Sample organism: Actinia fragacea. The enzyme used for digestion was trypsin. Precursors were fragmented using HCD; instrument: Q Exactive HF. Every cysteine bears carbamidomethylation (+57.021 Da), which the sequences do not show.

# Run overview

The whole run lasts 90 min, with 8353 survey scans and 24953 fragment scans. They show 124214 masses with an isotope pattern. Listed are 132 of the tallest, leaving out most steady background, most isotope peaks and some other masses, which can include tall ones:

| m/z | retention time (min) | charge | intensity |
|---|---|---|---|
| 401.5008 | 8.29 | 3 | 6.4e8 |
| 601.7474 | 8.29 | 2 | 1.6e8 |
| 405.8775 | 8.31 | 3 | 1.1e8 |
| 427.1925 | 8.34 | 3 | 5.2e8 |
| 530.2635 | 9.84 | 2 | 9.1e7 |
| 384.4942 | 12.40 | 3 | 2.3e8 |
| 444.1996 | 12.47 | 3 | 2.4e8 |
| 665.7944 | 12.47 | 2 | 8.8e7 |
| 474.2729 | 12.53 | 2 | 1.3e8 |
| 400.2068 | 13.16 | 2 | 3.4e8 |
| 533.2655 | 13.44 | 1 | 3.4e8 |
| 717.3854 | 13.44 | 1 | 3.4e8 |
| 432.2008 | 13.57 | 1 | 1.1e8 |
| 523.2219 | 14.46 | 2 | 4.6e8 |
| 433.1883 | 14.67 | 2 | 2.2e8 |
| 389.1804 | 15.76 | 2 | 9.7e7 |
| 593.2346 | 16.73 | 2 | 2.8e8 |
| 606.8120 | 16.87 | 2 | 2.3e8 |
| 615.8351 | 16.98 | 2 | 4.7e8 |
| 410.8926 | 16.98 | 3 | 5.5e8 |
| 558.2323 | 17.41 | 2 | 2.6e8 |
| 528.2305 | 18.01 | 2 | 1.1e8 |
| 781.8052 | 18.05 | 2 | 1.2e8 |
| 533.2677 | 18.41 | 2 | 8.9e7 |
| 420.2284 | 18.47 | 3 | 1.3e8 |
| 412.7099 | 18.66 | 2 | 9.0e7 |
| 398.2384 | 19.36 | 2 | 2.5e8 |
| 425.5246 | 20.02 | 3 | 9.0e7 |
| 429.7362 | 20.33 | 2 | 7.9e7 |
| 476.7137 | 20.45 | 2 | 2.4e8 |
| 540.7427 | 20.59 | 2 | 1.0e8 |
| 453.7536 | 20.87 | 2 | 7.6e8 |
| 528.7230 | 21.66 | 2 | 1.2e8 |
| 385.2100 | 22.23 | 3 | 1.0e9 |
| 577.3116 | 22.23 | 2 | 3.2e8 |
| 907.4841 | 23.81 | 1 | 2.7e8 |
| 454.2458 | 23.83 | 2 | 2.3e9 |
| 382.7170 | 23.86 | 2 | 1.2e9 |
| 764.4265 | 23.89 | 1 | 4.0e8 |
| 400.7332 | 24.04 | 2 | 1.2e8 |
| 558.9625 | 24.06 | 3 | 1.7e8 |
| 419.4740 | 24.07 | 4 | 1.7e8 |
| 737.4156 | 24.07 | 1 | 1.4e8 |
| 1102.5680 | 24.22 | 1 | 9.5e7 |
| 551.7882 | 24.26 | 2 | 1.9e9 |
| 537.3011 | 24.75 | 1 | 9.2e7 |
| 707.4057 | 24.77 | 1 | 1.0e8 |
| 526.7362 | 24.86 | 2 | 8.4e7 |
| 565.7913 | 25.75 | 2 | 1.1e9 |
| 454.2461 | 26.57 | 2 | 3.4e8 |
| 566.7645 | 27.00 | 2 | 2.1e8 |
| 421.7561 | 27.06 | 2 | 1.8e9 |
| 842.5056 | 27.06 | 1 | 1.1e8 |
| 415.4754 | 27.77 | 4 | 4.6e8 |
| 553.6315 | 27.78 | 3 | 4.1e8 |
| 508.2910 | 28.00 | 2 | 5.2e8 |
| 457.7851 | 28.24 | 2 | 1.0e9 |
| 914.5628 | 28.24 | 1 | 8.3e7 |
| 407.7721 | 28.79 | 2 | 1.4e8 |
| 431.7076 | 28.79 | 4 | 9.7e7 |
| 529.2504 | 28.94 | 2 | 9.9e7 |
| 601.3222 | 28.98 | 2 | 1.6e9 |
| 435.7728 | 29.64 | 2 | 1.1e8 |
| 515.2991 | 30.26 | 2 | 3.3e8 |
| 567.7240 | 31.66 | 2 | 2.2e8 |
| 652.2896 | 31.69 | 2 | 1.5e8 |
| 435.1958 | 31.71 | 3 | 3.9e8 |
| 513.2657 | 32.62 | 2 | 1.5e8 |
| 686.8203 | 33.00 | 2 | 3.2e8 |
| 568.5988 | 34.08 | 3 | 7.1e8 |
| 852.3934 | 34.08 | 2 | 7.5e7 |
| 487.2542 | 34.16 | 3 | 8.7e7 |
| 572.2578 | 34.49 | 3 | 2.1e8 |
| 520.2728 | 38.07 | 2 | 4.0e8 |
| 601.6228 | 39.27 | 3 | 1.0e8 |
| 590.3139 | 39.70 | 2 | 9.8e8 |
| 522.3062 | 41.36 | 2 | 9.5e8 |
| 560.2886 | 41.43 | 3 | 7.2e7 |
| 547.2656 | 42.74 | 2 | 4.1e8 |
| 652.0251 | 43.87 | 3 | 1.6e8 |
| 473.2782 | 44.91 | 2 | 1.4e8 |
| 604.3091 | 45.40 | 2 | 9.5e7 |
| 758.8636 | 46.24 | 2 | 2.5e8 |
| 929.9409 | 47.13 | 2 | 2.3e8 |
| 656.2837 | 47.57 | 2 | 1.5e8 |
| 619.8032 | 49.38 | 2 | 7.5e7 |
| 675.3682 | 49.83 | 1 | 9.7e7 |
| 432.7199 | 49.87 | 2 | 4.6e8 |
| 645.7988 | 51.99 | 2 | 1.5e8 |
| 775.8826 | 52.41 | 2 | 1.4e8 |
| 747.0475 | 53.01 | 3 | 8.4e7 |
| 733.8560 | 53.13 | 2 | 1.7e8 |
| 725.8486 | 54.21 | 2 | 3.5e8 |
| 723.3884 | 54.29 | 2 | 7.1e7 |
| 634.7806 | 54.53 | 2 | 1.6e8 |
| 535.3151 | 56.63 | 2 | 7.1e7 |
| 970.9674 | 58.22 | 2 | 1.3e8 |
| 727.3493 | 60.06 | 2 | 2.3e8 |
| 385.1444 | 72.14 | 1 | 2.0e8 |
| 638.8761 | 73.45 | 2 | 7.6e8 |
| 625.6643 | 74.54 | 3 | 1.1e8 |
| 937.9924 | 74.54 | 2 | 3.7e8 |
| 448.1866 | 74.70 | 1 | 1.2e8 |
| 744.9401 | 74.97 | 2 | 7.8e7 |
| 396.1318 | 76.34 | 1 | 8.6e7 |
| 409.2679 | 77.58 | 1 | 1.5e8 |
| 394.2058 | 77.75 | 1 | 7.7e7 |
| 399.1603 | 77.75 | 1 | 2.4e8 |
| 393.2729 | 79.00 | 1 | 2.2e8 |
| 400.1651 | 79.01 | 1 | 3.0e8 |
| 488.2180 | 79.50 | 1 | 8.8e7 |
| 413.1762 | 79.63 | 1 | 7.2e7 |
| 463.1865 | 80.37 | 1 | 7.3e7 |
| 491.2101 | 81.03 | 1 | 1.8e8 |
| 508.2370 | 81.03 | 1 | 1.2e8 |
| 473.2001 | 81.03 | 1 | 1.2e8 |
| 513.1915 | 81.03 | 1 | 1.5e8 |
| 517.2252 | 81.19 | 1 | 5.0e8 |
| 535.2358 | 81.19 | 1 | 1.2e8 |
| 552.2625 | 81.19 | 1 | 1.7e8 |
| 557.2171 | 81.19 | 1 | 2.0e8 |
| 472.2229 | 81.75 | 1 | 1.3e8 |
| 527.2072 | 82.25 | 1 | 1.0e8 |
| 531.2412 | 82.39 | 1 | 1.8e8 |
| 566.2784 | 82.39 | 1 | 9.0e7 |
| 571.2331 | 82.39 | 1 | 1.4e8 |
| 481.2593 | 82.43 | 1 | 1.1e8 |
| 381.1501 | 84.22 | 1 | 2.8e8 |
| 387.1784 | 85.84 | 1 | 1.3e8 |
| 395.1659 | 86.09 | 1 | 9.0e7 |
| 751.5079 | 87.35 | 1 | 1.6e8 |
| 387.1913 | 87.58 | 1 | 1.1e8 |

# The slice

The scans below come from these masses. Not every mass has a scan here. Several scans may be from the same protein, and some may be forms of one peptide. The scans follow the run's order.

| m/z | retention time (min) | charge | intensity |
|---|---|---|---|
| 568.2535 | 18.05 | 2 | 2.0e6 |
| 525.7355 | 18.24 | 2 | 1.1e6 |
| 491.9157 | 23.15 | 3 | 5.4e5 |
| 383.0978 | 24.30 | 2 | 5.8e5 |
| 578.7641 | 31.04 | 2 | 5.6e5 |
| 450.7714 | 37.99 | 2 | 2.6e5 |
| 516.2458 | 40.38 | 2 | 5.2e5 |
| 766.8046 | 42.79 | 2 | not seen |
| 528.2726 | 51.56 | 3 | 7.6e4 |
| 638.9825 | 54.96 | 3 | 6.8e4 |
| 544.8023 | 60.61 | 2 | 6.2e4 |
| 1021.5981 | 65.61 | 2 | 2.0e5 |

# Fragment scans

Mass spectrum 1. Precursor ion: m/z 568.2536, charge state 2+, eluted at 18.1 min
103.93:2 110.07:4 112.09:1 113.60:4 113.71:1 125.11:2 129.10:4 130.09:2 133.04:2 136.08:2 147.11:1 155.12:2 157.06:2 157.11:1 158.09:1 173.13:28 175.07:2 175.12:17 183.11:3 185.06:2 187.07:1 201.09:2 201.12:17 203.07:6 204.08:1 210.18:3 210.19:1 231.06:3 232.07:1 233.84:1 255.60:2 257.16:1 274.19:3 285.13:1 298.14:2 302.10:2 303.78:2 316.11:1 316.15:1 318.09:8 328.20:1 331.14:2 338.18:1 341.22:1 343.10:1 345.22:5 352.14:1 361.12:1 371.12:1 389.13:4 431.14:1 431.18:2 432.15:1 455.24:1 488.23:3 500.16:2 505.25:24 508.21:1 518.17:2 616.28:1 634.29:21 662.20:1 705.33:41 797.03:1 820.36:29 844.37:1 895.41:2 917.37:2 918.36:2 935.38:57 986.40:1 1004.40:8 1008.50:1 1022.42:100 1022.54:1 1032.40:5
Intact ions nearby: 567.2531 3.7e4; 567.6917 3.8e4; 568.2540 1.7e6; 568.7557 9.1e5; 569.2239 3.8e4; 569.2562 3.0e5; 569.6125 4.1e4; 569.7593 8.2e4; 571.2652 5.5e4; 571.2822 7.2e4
Peptide candidates:
1) ISDDAECAVR [99%]
From: lysozyme (LOC116290951, A0A6P8HMR8, Actinia tenebrosa)
Fragment ions:
Imm-R-NH3: 112.09
Imm-C(cam): 133.04
y1-H2O: 157.11
y1-NH3: 158.09
a2: 173.13
internal SD-CO: 175.07
y1: 175.12
b2-H2O: 183.11
internal SD-H2O: 185.06
internal DA: 187.07
internal AE: 201.09
b2: 201.12
internal SD: 203.07
internal CA-CO: 204.08
internal DD: 231.06
internal CA: 232.07
y2-NH3: 257.16
y2: 274.19
b3-H2O: 298.14
internal DDA: 302.10
internal DAE: 316.11
b3: 316.15
internal SDD: 318.09
y3-NH3: 328.20
internal CAV: 331.14
internal AEC-H2O: 343.10
y3: 345.22
internal AEC: 361.12
internal SDDA: 389.13
internal DDAE: 431.14
b4: 431.18
internal AECA: 432.15
y4-NH3: 488.23
y4: 505.25
y5-H2O: 616.28
y5: 634.29
y6: 705.33
y7: 820.36
y8-H2O: 917.37
y8-NH3: 918.36
y8: 935.38
y9-H2O: 1004.40
y9: 1022.42

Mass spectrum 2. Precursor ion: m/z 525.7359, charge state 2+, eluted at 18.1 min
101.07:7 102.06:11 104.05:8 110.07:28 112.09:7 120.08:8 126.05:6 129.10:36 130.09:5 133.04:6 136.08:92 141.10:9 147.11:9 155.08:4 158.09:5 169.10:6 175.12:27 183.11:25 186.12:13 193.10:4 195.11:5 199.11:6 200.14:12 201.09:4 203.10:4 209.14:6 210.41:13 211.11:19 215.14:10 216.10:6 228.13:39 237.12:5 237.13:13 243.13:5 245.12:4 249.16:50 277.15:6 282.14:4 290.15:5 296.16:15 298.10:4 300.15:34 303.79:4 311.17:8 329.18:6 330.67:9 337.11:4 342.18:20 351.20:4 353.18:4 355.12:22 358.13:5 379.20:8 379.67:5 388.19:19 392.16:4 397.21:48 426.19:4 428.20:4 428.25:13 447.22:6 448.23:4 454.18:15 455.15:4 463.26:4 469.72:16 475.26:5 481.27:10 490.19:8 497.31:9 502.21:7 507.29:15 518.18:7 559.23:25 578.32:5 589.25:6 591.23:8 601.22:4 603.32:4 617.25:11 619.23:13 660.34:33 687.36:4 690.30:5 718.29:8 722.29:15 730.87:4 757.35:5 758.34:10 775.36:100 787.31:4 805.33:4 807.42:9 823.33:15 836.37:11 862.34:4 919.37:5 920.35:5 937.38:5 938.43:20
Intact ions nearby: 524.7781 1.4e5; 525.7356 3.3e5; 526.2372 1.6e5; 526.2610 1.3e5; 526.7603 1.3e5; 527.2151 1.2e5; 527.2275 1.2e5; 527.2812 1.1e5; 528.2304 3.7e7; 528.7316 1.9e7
Peptide candidates:
1) LNTYGCHVS [99%]
From: lysozyme (LOC116290951, A0A6P8HMR8, Actinia tenebrosa)
Fragment ions:
Imm-H: 110.07
Imm-C(cam): 133.04
Imm-Y: 136.08
a2: 200.14
b2-NH3: 211.11
b2: 228.13
b3-H2O: 311.17
b3: 329.18
y3: 342.18
internal GCH: 355.12
internal GCHV: 454.18
y4: 502.21
internal YGCH: 518.18
y5: 559.23
y6: 722.29
y7-H2O: 805.33
y7: 823.33
y8-H2O: 919.37
y8-NH3: 920.35
y8: 937.38

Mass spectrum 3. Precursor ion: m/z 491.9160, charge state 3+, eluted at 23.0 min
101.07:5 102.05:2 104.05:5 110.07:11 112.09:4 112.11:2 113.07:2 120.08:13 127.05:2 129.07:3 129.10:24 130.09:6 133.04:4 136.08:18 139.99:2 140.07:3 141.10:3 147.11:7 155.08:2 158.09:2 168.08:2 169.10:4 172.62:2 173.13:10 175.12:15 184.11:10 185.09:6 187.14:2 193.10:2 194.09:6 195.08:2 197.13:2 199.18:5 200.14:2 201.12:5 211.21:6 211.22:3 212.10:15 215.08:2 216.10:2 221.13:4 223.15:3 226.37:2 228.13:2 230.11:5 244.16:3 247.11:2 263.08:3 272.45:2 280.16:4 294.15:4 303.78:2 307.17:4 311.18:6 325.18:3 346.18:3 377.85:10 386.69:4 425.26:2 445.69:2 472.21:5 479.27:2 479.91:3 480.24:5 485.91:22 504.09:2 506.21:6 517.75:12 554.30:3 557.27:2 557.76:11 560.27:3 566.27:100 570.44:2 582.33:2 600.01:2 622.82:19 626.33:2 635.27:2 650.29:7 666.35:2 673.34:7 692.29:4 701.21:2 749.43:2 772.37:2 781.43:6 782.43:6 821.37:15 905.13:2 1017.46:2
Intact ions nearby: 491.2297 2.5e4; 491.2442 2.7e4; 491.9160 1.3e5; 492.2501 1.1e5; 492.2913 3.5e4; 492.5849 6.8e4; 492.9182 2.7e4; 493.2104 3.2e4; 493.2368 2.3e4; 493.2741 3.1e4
Peptide candidates:
1) QTIPGRPAFCGNR [99%]
From: Uncharacterized protein LOC116289535 (LOC116289535, A0A6P8H7F2, Actinia tenebrosa)
Fragment ions:
a1: 101.07
Imm-R-NH3: 112.09
Imm-F: 120.08
Imm-C(cam): 133.04
internal PA-CO: 141.10
internal PG: 155.08
y1-NH3: 158.09
internal PA: 169.10
y1: 175.12
b2-H2O: 212.10
b2: 230.11
internal PGR: 311.18
b3-H2O: 325.18
y3: 346.18
y10+++: 377.85
internal PGRPA: 479.27
b5-NH3: 480.24
prec-H2O+++: 485.91
y4: 506.21
y9++: 517.75
y10-NH3++: 557.76
y10++: 566.27
y11++: 622.82
y12++: 673.34
y7: 821.37
y9-NH3: 1017.46

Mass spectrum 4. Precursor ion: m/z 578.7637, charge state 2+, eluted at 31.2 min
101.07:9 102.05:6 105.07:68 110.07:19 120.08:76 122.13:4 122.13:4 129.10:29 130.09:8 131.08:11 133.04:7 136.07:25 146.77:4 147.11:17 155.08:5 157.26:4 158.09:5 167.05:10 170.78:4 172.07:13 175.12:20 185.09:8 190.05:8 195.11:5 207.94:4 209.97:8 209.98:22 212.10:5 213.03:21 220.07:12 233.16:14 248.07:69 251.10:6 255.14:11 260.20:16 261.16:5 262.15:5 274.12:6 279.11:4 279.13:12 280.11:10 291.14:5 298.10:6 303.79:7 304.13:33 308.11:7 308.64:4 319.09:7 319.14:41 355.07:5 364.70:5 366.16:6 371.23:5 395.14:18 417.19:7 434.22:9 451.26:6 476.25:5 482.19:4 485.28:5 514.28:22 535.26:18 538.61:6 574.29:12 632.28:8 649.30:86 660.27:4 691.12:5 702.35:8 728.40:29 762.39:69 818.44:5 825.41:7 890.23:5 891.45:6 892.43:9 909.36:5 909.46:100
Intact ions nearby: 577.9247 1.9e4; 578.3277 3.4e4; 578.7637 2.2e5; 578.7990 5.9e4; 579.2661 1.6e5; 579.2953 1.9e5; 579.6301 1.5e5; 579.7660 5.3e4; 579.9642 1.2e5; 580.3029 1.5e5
Peptide candidates:
1) SCFINTCVR [99%]
From: Uncharacterized protein LOC116304714 (LOC116304714, A0A6P8ITV1, Actinia tenebrosa)
Fragment ions:
Imm-F: 120.08
Imm-C(cam): 133.04
y1-NH3: 158.09
y1: 175.12
a2: 220.07
internal FI-CO: 233.16
b2: 248.07
internal FI: 261.16
internal CF-CO: 280.11
internal CF: 308.11
b3: 395.14
y3-NH3: 417.19
y3: 434.22
internal FINT: 476.25
y4: 535.26
y5-NH3: 632.28
y5: 649.30
y6: 762.39
y7-H2O: 891.45
y7-NH3: 892.43
y7: 909.46

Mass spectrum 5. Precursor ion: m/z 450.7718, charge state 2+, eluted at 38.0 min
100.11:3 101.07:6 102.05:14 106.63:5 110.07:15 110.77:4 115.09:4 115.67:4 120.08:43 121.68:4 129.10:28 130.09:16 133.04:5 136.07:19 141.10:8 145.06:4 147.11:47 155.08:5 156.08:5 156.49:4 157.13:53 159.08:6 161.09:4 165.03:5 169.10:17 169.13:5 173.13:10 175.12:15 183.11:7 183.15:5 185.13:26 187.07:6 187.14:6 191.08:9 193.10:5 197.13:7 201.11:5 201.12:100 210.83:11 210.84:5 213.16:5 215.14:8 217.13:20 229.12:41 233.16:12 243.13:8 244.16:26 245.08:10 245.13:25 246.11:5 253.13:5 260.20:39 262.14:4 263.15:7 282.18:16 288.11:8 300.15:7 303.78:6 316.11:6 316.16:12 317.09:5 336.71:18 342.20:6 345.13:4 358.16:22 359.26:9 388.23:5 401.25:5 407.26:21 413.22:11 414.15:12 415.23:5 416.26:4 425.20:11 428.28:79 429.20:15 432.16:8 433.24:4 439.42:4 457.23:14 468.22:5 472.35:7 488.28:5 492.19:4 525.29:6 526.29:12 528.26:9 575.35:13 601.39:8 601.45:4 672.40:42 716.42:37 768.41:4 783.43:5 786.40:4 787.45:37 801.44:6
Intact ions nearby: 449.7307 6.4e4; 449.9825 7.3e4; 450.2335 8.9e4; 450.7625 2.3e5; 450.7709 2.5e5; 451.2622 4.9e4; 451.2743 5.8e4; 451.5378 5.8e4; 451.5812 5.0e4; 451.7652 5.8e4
Peptide candidates:
1) LADELVLK [99%]
From: Bifunctional epoxide hydrolase 2-like (LOC116301187, A0A6P8IH33, Actinia tenebrosa)
Fragment ions:
Imm-E: 102.05
y1-H2O: 129.10
y1-NH3: 130.09
y1: 147.11
a2: 157.13
b2: 185.13
y2: 260.20
b3: 300.15
internal ADE: 316.11
internal ELV: 342.20
internal DEL: 358.16
y3: 359.26
b4: 429.20
internal DELV: 457.23
y4: 472.35
y5: 601.39
y6: 716.42
y7: 787.45

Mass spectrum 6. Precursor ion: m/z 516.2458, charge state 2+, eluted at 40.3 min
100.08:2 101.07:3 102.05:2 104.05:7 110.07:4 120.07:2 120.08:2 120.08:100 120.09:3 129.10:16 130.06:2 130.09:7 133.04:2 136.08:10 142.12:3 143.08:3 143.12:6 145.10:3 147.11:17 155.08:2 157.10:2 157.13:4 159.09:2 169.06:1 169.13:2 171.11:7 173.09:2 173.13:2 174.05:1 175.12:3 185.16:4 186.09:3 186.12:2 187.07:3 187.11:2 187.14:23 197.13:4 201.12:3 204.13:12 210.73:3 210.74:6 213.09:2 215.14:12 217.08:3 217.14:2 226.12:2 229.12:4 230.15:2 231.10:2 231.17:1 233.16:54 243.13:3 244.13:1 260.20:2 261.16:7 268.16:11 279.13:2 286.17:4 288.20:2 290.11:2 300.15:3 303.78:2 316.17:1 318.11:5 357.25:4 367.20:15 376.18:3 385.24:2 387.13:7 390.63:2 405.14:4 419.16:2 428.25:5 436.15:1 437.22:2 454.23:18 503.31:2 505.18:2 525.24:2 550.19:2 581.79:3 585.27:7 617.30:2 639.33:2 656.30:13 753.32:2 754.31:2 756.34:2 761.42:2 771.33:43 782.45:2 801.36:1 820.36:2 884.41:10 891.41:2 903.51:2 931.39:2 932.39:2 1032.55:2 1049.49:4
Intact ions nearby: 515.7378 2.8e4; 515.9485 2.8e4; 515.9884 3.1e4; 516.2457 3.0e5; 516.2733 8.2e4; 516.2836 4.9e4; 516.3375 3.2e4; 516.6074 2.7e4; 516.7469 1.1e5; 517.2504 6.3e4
Peptide candidates:
1) FLDAMSYGK [99%]
From: Beta-hexosaminidase (LOC116287940, A0A6P8HD84, Actinia tenebrosa)
Fragment ions:
Imm-M: 104.05
Imm-F: 120.08
y1-H2O: 129.10
y1-NH3: 130.09
Imm-Y: 136.08
y1: 147.11
y2-H2O: 186.12
internal DA: 187.07
y2-NH3: 187.11
internal LD-CO: 201.12
y2: 204.13
internal LD: 229.12
a2: 233.16
b2: 261.16
internal AMS: 290.11
internal LDA: 300.15
internal DAM: 318.11
y3: 367.20
b3: 376.18
internal DAMS: 405.14
y4: 454.23
y5: 585.27
y6: 656.30
y7-H2O: 753.32
y7-NH3: 754.31
y7: 771.33
y8: 884.41

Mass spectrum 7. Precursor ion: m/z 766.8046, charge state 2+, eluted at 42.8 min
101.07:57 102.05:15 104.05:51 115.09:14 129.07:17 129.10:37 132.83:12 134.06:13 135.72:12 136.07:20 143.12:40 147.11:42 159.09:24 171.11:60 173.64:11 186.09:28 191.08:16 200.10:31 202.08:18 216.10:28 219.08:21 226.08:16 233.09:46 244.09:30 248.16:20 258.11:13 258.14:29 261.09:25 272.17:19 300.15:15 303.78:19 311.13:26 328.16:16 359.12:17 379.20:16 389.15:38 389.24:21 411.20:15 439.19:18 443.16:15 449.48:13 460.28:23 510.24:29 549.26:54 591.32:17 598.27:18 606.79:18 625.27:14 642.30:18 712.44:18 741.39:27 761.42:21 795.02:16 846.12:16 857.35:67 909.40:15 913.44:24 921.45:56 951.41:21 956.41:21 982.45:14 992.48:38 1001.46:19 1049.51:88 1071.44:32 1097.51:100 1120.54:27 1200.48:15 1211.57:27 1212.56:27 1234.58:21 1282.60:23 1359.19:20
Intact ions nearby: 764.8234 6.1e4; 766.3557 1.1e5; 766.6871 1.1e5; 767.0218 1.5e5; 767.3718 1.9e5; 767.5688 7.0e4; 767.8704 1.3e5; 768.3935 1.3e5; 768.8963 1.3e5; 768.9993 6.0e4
Peptide candidates:
1) MSNEDVSEMMMTK [99%]
From: Uncharacterized protein LOC116289535 (LOC116289535, A0A6P8H7F2, Actinia tenebrosa)
Fragment ions:
Imm-E: 102.05
Imm-M: 104.05
y1-H2O: 129.10
y1: 147.11
a2: 191.08
b2: 219.08
y2: 248.16
y3: 379.20
y4: 510.24
y7: 857.35
y8: 956.41
y9: 1071.44
y10: 1200.48
Another precursor seems to contribute: MEQAQQWLANPSGDHTGLGEK (3+, m/z 766.36): b2 261.09, b3 389.15, y7 741.39, y11 1097.51, y12 1211.57, y13 1282.60

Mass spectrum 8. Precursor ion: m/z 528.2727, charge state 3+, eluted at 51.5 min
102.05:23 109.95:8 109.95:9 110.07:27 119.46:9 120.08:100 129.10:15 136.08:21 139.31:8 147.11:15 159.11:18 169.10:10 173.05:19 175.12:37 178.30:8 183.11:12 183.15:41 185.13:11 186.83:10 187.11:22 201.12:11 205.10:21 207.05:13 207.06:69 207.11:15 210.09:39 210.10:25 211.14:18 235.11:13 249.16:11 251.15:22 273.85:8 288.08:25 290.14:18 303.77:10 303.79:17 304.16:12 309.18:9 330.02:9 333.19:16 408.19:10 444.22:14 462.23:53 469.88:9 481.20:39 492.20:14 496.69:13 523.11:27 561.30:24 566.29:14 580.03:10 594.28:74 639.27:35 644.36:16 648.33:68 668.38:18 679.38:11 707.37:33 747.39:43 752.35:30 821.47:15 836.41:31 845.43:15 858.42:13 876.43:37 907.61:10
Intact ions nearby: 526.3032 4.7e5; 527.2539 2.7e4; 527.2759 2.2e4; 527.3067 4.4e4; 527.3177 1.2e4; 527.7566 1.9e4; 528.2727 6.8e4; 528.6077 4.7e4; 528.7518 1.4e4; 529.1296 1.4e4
Peptide candidates:
1) HLDDLIEVSVESAR [99%]
From: ADP-ribosylhydrolase ARH1 (LOC116298878, A0A6P8I7S4, Actinia tenebrosa)
Fragment ions:
Imm-E: 102.05
Imm-H: 110.07
y1: 175.12
b2: 251.15
y3: 333.19
y4-H2O: 444.22
y4: 462.23
b4: 481.20
y5: 561.30
a5: 566.29
b5: 594.28
y6: 648.33
a6: 679.38
b6: 707.37
y7: 747.39
b7: 836.41
y8-H2O: 858.42
y8: 876.43

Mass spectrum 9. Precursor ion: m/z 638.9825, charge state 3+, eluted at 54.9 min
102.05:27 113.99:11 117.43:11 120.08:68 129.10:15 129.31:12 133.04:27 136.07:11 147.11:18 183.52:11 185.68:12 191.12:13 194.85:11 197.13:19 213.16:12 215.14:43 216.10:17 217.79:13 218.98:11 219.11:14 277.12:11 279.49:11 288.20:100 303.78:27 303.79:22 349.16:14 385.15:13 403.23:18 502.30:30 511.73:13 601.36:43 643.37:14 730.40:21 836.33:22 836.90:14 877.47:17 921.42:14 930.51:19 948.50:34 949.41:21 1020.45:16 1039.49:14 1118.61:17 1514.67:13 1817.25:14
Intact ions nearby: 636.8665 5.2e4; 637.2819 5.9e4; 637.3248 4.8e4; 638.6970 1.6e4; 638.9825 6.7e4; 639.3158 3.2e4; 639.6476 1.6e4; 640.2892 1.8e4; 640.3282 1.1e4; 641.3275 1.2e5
Peptide candidates:
1) ELCQEHGIAFEVVDLR [99%]
From: NACHT domain- and WD repeat-containing protein 1-like isoform X1 (LOC116288205, A0A6P8H377, Actinia tenebrosa)
Fragment ions:
a1: 102.05
Imm-F: 120.08
Imm-C(cam): 133.04
internal AF-CO: 191.12
a2: 215.14
internal AF: 219.11
internal FE: 277.12
y2: 288.20
b3-H2O: 385.15
y3: 403.23
y4: 502.30
y5: 601.36
y6: 730.40
b7-H2O: 836.33
y14++: 836.90
y7: 877.47
y8-H2O: 930.51
y8: 948.50
b8-H2O: 949.41
b9-H2O: 1020.45
y10: 1118.61

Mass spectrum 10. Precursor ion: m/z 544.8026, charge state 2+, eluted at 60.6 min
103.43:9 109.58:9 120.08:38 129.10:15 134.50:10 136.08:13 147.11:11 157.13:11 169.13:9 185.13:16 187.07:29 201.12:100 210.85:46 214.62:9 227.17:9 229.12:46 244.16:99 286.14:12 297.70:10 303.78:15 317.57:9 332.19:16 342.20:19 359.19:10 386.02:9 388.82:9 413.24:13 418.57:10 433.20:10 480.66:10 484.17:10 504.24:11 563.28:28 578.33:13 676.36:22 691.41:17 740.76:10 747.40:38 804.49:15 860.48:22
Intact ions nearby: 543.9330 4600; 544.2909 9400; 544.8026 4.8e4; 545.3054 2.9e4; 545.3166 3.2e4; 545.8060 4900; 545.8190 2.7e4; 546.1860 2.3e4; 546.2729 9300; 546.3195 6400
Peptide candidates:
1) DIIALGFDPK [99%]
From: Tryptophan--tRNA ligase, cytoplasmic (LOC116294334, A0A6P8HN31, Actinia tenebrosa)
Fragment ions:
Imm-F: 120.08
y1-H2O: 129.10
y1: 147.11
internal IA-CO: 157.13
internal IA: 185.13
a2: 201.12
internal II: 227.17
b2: 229.12
y2: 244.16
b3: 342.20
y3: 359.19
b4: 413.24
internal LGFD: 433.20
y5: 563.28
y6: 676.36
y7: 747.40
y8: 860.48
Another precursor seems to contribute: DAVLLVFANK (2+, m/z 545.32): b2 187.07, b3 286.14, y3 332.19, y5 578.33, y6 691.41, y7 804.49

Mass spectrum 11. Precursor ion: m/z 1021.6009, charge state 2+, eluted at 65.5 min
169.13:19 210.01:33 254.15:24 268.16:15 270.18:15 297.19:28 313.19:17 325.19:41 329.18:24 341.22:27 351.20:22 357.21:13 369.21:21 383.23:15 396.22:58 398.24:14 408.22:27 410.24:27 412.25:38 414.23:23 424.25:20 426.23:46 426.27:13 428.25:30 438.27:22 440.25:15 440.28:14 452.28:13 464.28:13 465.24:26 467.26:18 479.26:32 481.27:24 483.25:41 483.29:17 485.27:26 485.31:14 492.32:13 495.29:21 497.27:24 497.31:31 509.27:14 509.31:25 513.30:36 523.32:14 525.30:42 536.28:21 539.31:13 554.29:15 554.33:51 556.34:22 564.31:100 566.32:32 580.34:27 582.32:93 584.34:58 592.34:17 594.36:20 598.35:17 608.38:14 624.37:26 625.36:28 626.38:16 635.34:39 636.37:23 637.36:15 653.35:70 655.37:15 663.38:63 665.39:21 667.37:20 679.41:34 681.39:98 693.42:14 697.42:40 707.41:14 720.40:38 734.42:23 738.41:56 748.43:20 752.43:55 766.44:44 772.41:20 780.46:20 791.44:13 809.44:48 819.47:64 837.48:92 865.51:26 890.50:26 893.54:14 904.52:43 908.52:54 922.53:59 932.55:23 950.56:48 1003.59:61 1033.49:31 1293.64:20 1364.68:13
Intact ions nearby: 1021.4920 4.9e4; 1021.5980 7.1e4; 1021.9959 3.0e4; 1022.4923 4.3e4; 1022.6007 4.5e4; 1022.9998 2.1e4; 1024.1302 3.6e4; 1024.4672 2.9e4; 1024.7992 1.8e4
Peptide candidates: not identified

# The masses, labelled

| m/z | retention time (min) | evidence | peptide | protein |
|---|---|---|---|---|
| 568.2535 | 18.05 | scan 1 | ISDDAECAVR | lysozyme (A0A6P8HMR8) |
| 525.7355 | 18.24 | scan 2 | LNTYGCHVS | lysozyme (A0A6P8HMR8) |
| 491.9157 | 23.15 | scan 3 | QTIPGRPAFCGNR | Uncharacterized protein LOC116289535 (A0A6P8H7F2) |
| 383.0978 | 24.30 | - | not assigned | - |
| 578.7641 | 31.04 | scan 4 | SCFINTCVR | Uncharacterized protein LOC116304714 (A0A6P8ITV1) |
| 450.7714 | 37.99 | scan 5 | LADELVLK | Bifunctional epoxide hydrolase 2-like (A0A6P8IH33) |
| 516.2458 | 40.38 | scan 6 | FLDAMSYGK | Beta-hexosaminidase (A0A6P8HD84) |
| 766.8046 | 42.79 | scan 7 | MSNEDVSEMMMTK | Uncharacterized protein LOC116289535 (A0A6P8H7F2) |
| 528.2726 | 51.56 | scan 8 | HLDDLIEVSVESAR | ADP-ribosylhydrolase ARH1 (A0A6P8I7S4) |
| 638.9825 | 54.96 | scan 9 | ELCQEHGIAFEVVDLR | NACHT domain- and WD repeat-containing protein 1-like isoform X1 (A0A6P8H377) |
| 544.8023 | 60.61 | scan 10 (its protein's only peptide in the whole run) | DIIALGFDPK | Tryptophan--tRNA ligase, cytoplasmic (A0A6P8HN31) (rests on one peptide) |
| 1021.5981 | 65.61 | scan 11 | not assigned | - |

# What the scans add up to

- Scans 1 and 2: 2 peptides of lysozyme (LOC116290951, A0A6P8HMR8, Actinia tenebrosa). These scans cover residues 106-114 and 123-132 of its 162 residues.
- Scans 3 and 7: 2 peptides of Uncharacterized protein LOC116289535 (LOC116289535, A0A6P8H7F2, Actinia tenebrosa). These scans cover residues 62-74 and 100-112 of its 144 residues.